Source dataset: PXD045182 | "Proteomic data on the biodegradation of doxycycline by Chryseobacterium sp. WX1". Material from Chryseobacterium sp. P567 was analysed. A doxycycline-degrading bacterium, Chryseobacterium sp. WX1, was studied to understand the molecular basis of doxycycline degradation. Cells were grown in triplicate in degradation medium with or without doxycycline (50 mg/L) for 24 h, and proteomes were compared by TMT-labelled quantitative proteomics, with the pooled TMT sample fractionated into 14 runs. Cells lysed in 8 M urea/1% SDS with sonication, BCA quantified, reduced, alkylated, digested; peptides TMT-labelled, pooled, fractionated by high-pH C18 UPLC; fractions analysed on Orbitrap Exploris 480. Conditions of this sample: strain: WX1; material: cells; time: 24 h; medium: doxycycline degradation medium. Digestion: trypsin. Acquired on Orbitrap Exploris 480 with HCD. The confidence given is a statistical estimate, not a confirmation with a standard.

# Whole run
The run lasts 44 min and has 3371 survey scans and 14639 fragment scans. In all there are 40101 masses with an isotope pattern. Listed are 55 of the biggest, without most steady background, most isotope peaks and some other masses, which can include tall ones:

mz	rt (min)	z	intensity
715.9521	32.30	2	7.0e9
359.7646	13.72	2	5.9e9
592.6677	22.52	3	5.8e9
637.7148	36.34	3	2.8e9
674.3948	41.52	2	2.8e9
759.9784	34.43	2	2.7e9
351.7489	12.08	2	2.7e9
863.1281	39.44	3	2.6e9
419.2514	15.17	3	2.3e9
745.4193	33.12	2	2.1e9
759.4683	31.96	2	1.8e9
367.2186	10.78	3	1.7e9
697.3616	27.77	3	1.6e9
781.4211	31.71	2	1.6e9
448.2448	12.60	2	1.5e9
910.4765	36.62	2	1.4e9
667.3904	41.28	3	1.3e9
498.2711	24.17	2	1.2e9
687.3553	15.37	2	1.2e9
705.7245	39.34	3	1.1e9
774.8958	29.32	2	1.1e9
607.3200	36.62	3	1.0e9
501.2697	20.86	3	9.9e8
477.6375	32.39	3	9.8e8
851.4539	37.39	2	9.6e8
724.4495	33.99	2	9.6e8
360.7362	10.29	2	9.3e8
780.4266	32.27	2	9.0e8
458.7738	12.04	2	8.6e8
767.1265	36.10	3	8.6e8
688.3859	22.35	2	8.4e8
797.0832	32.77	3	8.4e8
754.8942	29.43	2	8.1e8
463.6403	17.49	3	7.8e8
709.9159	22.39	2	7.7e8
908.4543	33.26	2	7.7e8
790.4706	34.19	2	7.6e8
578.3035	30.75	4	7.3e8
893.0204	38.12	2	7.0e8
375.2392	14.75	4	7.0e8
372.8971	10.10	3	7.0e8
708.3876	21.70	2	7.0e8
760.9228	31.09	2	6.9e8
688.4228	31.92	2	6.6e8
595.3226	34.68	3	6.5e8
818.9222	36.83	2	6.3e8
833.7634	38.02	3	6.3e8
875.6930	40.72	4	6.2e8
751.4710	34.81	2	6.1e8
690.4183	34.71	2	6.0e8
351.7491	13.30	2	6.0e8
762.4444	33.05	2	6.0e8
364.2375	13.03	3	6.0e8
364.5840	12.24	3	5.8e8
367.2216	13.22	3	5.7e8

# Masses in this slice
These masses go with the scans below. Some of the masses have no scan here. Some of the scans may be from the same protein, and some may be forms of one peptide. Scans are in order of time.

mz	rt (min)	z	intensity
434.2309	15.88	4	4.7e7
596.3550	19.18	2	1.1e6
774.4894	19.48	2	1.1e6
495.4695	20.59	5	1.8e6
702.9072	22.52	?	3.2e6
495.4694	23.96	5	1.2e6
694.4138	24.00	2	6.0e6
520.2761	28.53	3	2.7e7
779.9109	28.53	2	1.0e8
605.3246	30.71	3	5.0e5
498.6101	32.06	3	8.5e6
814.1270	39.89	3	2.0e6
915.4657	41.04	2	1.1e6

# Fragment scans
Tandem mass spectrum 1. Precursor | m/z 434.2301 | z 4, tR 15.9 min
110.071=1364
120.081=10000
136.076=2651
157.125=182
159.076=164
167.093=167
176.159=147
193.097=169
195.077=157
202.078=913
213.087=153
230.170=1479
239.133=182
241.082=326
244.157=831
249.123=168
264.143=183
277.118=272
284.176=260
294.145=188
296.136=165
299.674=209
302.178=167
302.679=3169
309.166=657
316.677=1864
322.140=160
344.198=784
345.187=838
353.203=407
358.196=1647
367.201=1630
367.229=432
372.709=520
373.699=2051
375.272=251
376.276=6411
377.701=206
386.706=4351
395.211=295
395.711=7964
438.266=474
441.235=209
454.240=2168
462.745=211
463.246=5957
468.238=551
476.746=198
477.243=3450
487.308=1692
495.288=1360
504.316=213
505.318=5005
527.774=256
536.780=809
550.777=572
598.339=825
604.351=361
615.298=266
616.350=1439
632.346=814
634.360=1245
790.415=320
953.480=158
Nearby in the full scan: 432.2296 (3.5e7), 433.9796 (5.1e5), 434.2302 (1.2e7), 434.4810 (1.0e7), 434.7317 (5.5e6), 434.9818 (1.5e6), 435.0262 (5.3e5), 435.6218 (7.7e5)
Candidates, best first:
1. (+229.16)-HAGHTGYFEEK(+229.16) - almost certain
Ions assigned:
mz,ion
376.276,y1
505.318,y2
634.360,y3
367.229,b1
438.266,b2
495.288,b3
632.346,b4
316.677,b4²⁺
367.201,b5²⁺
790.415,b6
395.711,b6²⁺
264.143,b6³⁺
953.480,b7
477.243,b7²⁺
550.777,b8²⁺
615.298,b9²⁺
487.308,y2-H2O
244.157,y2-H2O²⁺
616.350,y3-H2O
358.196,b5-H2O²⁺
386.706,b6-H2O²⁺
468.238,b7-H2O²⁺
604.351,a4
159.076,int. TG
249.123,int. FE-CO
277.118,int. FE
296.136,int. GHT
322.140,int. TGY
110.071,Imm-H
120.081,Imm-F
136.076,Imm-Y
230.170,cleaved tag

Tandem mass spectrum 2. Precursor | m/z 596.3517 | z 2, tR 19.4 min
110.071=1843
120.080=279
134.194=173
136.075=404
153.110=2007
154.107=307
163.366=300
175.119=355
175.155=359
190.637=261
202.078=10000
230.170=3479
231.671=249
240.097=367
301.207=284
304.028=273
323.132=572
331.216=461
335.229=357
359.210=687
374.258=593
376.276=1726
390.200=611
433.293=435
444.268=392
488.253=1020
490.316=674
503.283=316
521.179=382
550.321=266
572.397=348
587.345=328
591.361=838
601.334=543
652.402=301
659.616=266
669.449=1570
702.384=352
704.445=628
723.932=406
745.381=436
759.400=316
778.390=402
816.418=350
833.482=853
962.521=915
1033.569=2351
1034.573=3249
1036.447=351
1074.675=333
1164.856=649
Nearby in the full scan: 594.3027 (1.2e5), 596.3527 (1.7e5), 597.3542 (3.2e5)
Candidates, best first:
1. (+229.16)-EELTGGK(+229.16) - almost certain
Ions assigned:
mz,ion
376.276,y1
433.293,y2
490.316,y3
591.361,y4
704.445,y5
833.482,y6
359.210,b1
488.253,b2
601.334,b3
702.384,b4
759.400,b5
816.418,b6
331.216,a1
587.345,precursor-H2O²⁺
230.170,cleaved tag

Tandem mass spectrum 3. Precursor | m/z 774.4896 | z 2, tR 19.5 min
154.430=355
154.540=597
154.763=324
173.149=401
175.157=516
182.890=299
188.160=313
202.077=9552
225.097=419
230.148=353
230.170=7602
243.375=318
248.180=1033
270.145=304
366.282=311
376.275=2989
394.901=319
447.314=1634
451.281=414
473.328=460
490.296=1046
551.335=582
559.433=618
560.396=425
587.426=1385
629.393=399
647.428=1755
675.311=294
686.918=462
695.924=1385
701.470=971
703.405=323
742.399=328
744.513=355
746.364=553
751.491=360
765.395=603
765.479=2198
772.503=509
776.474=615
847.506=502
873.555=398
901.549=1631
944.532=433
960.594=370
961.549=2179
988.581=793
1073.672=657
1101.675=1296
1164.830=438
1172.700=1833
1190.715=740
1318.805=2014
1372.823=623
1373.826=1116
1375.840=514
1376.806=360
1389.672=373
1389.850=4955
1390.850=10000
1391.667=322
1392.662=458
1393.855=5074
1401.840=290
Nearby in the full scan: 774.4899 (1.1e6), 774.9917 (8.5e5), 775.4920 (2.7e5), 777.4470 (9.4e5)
Candidates, best first:
1. (+229.16)-K(+229.16)NAESLAK(+229.16) - almost certain
Ions assigned:
mz,ion
376.275,y1
447.314,y2
560.396,y3
647.428,y4
776.474,y5
847.506,y6
961.549,y7
587.426,b1
701.470,b2
772.503,b3
901.549,b4
451.281,b4²⁺
988.581,b5
1101.675,b6
551.335,b6²⁺
1172.700,b7
944.532,y7-NH3
559.433,a1
744.513,a3
873.555,a4
1073.672,a6
765.479,precursor-H2O²⁺
230.170,cleaved tag

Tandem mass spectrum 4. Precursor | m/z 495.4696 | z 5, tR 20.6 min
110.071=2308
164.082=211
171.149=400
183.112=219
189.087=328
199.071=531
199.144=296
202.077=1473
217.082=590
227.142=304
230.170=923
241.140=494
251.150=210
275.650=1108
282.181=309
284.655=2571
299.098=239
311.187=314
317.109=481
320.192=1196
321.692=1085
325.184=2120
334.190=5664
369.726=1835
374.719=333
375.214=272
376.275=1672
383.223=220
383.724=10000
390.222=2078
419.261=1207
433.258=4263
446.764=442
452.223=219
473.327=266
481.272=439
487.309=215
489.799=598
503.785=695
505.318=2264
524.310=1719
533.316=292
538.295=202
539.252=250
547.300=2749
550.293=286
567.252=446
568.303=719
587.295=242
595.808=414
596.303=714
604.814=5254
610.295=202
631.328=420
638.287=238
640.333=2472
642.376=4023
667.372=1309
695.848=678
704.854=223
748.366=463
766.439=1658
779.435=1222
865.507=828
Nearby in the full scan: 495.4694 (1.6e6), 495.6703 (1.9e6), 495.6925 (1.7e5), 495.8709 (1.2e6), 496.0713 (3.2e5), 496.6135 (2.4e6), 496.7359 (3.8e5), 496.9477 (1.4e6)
Candidates, best first:
1. (+229.16)-NHSVVVLSEAN(+0.98)SNLHHEK(+229.16) - highly likely
Ions assigned:
mz,ion
376.275,y1
505.318,y2
642.376,y3
321.692,y3²⁺
779.435,y4
390.222,y4²⁺
446.764,y5²⁺
503.785,y6²⁺
547.300,y7²⁺
604.814,y8²⁺
640.333,y9²⁺
704.854,y10²⁺
748.366,y11²⁺
481.272,b2
241.140,b2²⁺
568.303,b3
284.655,b3²⁺
667.372,b4
334.190,b4²⁺
766.439,b5
383.724,b5²⁺
865.507,b6
433.258,b6²⁺
489.799,b7²⁺
533.316,b8²⁺
487.309,y2-H2O
538.295,y7-H2O²⁺
595.808,y8-H2O²⁺
596.303,y8-NH3²⁺
631.328,y9-H2O²⁺
695.848,y10-H2O²⁺
550.293,b3-H2O
275.650,b3-H2O²⁺
325.184,b4-H2O²⁺
374.719,b5-H2O²⁺
375.214,b5-NH3²⁺
524.310,b8-H2O²⁺
171.149,int. VV-CO
189.087,int. SE-CO
199.071,int. SE-H2O
199.144,int. VV
217.082,int. SE
251.150,int. LH
299.098,int. N(+0.98)SN-H2O
317.109,int. N(+0.98)SN
452.223,int. SNLH
110.071,Imm-H
230.170,cleaved tag

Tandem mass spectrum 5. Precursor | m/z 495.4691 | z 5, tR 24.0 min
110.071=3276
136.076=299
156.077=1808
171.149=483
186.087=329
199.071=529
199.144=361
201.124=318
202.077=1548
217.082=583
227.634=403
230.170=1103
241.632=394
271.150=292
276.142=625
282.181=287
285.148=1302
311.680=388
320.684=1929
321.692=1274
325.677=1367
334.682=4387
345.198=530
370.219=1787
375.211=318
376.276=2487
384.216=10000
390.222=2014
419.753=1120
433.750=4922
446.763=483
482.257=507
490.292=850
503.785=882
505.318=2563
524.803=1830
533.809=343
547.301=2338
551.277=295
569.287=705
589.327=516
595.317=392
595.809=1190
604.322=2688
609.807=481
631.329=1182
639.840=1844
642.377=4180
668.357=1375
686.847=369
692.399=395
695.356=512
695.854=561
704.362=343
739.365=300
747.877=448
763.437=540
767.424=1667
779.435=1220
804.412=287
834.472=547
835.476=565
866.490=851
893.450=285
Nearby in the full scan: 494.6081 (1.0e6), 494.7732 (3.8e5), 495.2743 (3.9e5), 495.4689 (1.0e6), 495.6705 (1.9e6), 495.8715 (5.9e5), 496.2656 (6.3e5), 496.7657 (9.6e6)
Same precursor as scan 4, but 3 min later. A modification may sit on another residue here, which would move the fragments between the two sites. Shared peaks include scan 4's y2, y3, y3²⁺, y4, y4²⁺, y5²⁺, y6²⁺ and y7²⁺.
Candidates, best first:
1. (+229.16)-N(+0.98)HSVVVLSEANSNLHHEK(+229.16) - almost certain
Ions assigned:
mz,ion
376.276,y1
505.318,y2
642.377,y3
321.692,y3²⁺
779.435,y4
390.222,y4²⁺
446.763,y5²⁺
503.785,y6²⁺
547.301,y7²⁺
604.322,y8²⁺
639.840,y9²⁺
704.362,y10²⁺
747.877,y11²⁺
345.198,b1
482.257,b2
241.632,b2²⁺
569.287,b3
285.148,b3²⁺
668.357,b4
334.682,b4²⁺
767.424,b5
384.216,b5²⁺
866.490,b6
433.750,b6²⁺
490.292,b7²⁺
533.809,b8²⁺
595.317,y8-H2O²⁺
595.809,y8-NH3²⁺
631.329,y9-NH3²⁺
695.356,y10-H2O²⁺
695.854,y10-NH3²⁺
739.365,y11-NH3²⁺
551.277,b3-H2O
276.142,b3-H2O²⁺
325.677,b4-H2O²⁺
375.211,b5-H2O²⁺
524.803,b8-H2O²⁺
589.327,b9-H2O²⁺
171.149,int. VV-CO
186.087,int. AN
199.071,int. SE-H2O
199.144,int. VV
201.124,int. LS
217.082,int. SE
110.071,Imm-H
230.170,cleaved tag

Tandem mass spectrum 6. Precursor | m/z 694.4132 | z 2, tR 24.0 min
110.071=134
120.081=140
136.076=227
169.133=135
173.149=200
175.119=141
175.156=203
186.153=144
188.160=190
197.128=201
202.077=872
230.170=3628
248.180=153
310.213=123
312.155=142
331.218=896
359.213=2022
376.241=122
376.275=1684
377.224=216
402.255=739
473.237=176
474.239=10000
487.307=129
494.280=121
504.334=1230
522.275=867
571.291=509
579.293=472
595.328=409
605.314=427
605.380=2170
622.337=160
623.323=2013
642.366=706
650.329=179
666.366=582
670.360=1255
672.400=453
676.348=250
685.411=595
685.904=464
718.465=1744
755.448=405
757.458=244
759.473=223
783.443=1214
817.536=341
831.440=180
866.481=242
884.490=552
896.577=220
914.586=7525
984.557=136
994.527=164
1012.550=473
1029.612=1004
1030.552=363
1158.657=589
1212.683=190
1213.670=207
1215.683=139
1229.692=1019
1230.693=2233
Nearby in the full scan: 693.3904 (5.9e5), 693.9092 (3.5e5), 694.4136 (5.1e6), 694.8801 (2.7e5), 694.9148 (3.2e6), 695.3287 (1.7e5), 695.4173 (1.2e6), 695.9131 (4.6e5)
Candidates, best first:
1. (+229.16)-EDPVLTQK(+229.16) - almost certain
Ions assigned:
mz,ion
376.275,y1
504.334,y2
605.380,y3
718.465,y4
817.536,y5
914.586,y6
1029.612,y7
359.213,b1
474.239,b2
571.291,b3
670.360,b4
783.443,b5
884.490,b6
1012.550,b7
487.307,y2-NH3
896.577,y6-H2O
866.481,b6-H2O
331.218,a1
642.366,a4
755.448,a5
984.557,a7
685.411,precursor-H2O²⁺
685.904,precursor-NH3²⁺
169.133,int. PV-CO
197.128,int. PV
310.213,int. PVL
312.155,int. DPV
230.170,cleaved tag

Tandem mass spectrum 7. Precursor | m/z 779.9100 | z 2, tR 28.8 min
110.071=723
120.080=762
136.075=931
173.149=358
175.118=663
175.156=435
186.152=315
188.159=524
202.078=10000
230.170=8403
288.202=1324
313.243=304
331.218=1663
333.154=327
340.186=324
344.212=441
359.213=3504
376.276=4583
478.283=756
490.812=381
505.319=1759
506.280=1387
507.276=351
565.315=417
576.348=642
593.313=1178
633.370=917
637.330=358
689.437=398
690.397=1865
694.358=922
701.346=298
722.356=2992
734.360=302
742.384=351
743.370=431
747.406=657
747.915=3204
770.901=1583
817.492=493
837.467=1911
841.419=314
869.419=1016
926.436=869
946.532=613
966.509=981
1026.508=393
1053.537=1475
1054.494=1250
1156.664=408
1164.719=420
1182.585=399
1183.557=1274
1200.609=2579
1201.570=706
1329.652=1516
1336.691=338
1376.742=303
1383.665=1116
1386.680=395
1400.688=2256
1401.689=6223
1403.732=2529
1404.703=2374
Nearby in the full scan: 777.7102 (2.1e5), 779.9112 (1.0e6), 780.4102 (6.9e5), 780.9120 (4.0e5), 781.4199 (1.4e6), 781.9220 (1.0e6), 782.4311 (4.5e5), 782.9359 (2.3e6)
Candidates, best first:
1. (+229.16)-EFSEFGQEK(+229.16) - almost certain
Ions assigned:
mz,ion
376.276,y1
505.319,y2
633.370,y3
690.397,y4
837.467,y5
966.509,y6
1053.537,y7
1200.609,y8
359.213,b1
506.280,b2
593.313,b3
722.356,b4
869.419,b5
926.436,b6
1054.494,b7
331.218,a1
478.283,a2
565.315,a3
694.358,a4
1026.508,a7
770.901,precursor-H2O²⁺
333.154,int. FGQ
120.080,Imm-F
230.170,cleaved tag

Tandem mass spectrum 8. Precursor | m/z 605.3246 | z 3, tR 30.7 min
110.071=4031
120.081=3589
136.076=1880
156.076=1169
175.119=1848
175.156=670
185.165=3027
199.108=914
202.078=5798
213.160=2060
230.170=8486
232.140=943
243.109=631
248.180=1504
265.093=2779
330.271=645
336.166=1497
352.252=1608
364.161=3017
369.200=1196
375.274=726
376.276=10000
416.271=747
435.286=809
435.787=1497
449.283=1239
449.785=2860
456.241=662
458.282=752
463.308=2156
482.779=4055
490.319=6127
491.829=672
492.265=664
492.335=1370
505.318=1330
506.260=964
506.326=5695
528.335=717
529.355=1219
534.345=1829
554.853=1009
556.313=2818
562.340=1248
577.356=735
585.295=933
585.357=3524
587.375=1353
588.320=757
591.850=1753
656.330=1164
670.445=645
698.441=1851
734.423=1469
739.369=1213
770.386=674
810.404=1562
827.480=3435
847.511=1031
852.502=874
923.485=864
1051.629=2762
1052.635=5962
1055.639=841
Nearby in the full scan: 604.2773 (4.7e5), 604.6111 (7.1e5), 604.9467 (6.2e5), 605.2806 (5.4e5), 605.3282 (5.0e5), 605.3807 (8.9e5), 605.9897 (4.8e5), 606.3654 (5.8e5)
Candidates, best first:
1. (+229.16)-ALGGGLELAM(+15.99)AC(+57.02)HIR - more likely than not
Ions assigned:
mz,ion
175.119,y1
585.295,y4
656.330,y5
528.335,b4
585.357,b5
698.441,b6
827.480,b7
739.369,y6-CH4SO
810.404,y7-CH4SO
923.485,y8-CH4SO
670.445,a6
110.071,Imm-H
230.170,cleaved tag

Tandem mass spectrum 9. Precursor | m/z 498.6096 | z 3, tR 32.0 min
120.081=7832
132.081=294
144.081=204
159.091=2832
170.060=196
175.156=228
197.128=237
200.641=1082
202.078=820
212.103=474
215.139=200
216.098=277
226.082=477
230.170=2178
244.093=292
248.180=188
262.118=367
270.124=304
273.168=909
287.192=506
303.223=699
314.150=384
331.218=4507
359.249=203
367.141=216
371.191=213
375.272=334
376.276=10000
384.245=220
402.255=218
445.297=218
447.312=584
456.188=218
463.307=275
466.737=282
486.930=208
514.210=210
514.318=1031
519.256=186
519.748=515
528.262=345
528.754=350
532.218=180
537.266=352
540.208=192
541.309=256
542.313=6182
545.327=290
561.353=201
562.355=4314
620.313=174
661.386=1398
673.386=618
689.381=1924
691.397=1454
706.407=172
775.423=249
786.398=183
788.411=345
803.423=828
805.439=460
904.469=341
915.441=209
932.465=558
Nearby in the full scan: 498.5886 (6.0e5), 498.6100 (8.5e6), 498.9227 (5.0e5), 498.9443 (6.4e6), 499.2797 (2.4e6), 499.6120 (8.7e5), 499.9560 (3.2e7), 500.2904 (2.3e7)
Candidates, best first:
1. (+229.16)-TPNFNEWK(+229.16) - almost certain
Ions assigned:
mz,ion
376.276,y1
562.355,y2
691.397,y3
805.439,y4
331.218,b1
542.313,b3
689.381,b4
803.423,b5
932.465,b6
359.249,y1-NH3
545.327,y2-NH3
273.168,y2-NH3²⁺
673.386,y3-H2O
788.411,y4-NH3
786.398,b5-NH3
915.441,b6-NH3
303.223,a1
514.318,a3
661.386,a4
904.469,a6
212.103,int. PN
216.098,int. NE-CO
226.082,int. NE-H2O
244.093,int. NE
262.118,int. NF
120.081,Imm-F
159.091,Imm-W
230.170,cleaved tag

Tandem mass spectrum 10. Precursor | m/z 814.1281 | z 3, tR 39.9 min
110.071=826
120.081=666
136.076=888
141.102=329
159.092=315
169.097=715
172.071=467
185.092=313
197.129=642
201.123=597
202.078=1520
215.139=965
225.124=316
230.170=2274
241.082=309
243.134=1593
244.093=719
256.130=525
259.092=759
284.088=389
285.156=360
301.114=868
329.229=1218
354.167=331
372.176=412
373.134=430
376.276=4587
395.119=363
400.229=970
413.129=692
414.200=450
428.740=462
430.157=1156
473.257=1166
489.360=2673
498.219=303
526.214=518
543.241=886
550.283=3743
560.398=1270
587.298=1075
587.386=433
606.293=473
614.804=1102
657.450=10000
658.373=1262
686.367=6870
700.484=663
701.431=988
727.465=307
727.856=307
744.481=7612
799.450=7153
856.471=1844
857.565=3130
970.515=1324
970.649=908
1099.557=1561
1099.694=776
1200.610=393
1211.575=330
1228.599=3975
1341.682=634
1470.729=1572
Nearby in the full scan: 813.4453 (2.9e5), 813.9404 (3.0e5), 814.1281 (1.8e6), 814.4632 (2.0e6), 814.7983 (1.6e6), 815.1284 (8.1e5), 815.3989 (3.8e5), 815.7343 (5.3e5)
Candidates, best first:
1. (+229.16)-AGDGGVIGNEEIEIISPAIK(+229.16) - almost certain
Ions assigned:
mz,ion
376.276,y1
489.360,y2
560.398,y3
657.450,y4
329.229,y4²⁺
744.481,y5
857.565,y6
970.649,y7
1099.694,y8
473.257,b3
587.298,b5
686.367,b6
799.450,b7
856.471,b8
970.515,b9
1099.557,b10
1228.599,b11
1341.682,b12
1470.729,b13
1211.575,b11-NH3
658.373,a6
1200.610,a11
141.102,int. PA-CO
169.097,int. PA
172.071,int. GN
185.092,int. SP
201.123,int. IS
215.139,int. EI-CO
225.124,int. EI-H2O
241.082,int. EE-H2O
243.134,int. EI
244.093,int. NE
256.130,int. SPA
259.092,int. EE
285.156,int. IGN
301.114,int. GNE
354.167,int. EEI-H2O
372.176,int. EEI
373.134,int. NEE
414.200,int. IGNE
430.157,int. GNEE
230.170,cleaved tag

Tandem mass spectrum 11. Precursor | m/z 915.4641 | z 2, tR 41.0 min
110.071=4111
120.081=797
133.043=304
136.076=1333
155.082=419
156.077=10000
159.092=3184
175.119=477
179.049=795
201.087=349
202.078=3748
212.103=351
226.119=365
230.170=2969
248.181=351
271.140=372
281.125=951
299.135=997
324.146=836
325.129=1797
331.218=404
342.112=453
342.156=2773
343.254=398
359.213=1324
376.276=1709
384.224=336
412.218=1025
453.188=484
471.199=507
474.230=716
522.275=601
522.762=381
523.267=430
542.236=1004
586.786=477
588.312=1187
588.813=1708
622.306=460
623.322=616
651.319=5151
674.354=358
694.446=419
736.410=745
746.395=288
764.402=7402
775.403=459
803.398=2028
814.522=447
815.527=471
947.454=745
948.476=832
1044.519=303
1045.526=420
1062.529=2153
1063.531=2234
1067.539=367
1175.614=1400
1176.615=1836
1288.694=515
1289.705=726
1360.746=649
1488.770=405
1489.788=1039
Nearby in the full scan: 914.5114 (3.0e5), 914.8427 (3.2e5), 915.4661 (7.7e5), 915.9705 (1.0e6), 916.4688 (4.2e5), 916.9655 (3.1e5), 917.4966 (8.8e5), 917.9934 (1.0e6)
Candidates, best first:
1. (+229.16)-EYEIPSNLIAEWH - almost certain
Ions assigned:
mz,ion
156.077,y1
342.156,y2
471.199,y3
542.236,y4
359.213,b1
522.275,b2
651.319,b3
764.402,b4
1062.529,b7
1175.614,b8
1288.694,b9
1488.770,b11
324.146,y2-H2O
453.188,y3-H2O
746.395,b4-H2O
1044.519,b7-H2O
331.218,a1
623.322,a3
736.410,a4
201.087,int. AE
281.125,int. PSN-H2O
299.135,int. PSN
412.218,int. IPSN
110.071,Imm-H
136.076,Imm-Y
159.092,Imm-W
230.170,cleaved tag
1063.531,b7 isotope
1176.615,b8 isotope
1289.705,b9 isotope

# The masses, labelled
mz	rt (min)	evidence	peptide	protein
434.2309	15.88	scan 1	(+229.16)-HAGHTGYFEEK(+229.16)	pdxA
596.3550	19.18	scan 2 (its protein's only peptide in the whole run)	(+229.16)-EELTGGK(+229.16)	Peptidase S74 domain-containing protein (A0A411DRK1) (rests on one peptide)
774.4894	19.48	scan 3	(+229.16)-K(+229.16)NAESLAK(+229.16)	menD
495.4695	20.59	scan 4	(+229.16)-NHSVVVLSEAN(+0.98)SNLHHEK(+229.16)	menD
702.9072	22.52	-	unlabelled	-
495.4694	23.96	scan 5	(+229.16)-N(+0.98)HSVVVLSEANSNLHHEK(+229.16)	menD
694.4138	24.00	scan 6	(+229.16)-EDPVLTQK(+229.16)	4-alpha-glucanotransferase (A0A411DSE1)
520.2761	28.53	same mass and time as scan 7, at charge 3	(+229.16)-EFSEFGQEK(+229.16)	Enoyl-CoA hydratase (A0A411DNW8)
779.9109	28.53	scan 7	(+229.16)-EFSEFGQEK(+229.16)	Enoyl-CoA hydratase (A0A411DNW8)
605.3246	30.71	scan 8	(+229.16)-ALGGGLELAM(+15.99)AC(+57.02)HIR (uncertain)	Enoyl-CoA hydratase (A0A411DNW8), if the peptide is right
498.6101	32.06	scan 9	(+229.16)-TPNFNEWK(+229.16)	4-alpha-glucanotransferase (A0A411DSE1)
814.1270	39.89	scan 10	(+229.16)-AGDGGVIGNEEIEIISPAIK(+229.16)	pdxA
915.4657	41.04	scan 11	(+229.16)-EYEIPSNLIAEWH	menD

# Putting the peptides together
- Scans 1 and 10: 2 peptides of 4-hydroxythreonine-4-phosphate dehydrogenase PdxA (pdxA, A0AAD1DVW7, Chryseobacterium indologenes). These scans cover residues 137-147 and 215-234 of its 363 residues.
- Scans 3, 4, 5 and 11: 3 peptides of 2-succinyl-5-enolpyruvyl-6-hydroxy-3-cyclohexene-1-carboxylate synthase (menD, A0A411DP98, Chryseobacterium indologenes). These scans cover residues 196-208, 236-253 and 496-503 of its 556 residues.
- Scans 6 and 9: 2 peptides of 4-alpha-glucanotransferase (EU348_19770, A0A411DSE1, Chryseobacterium indologenes). These scans cover residues 390-397 and 775-782 of its 883 residues.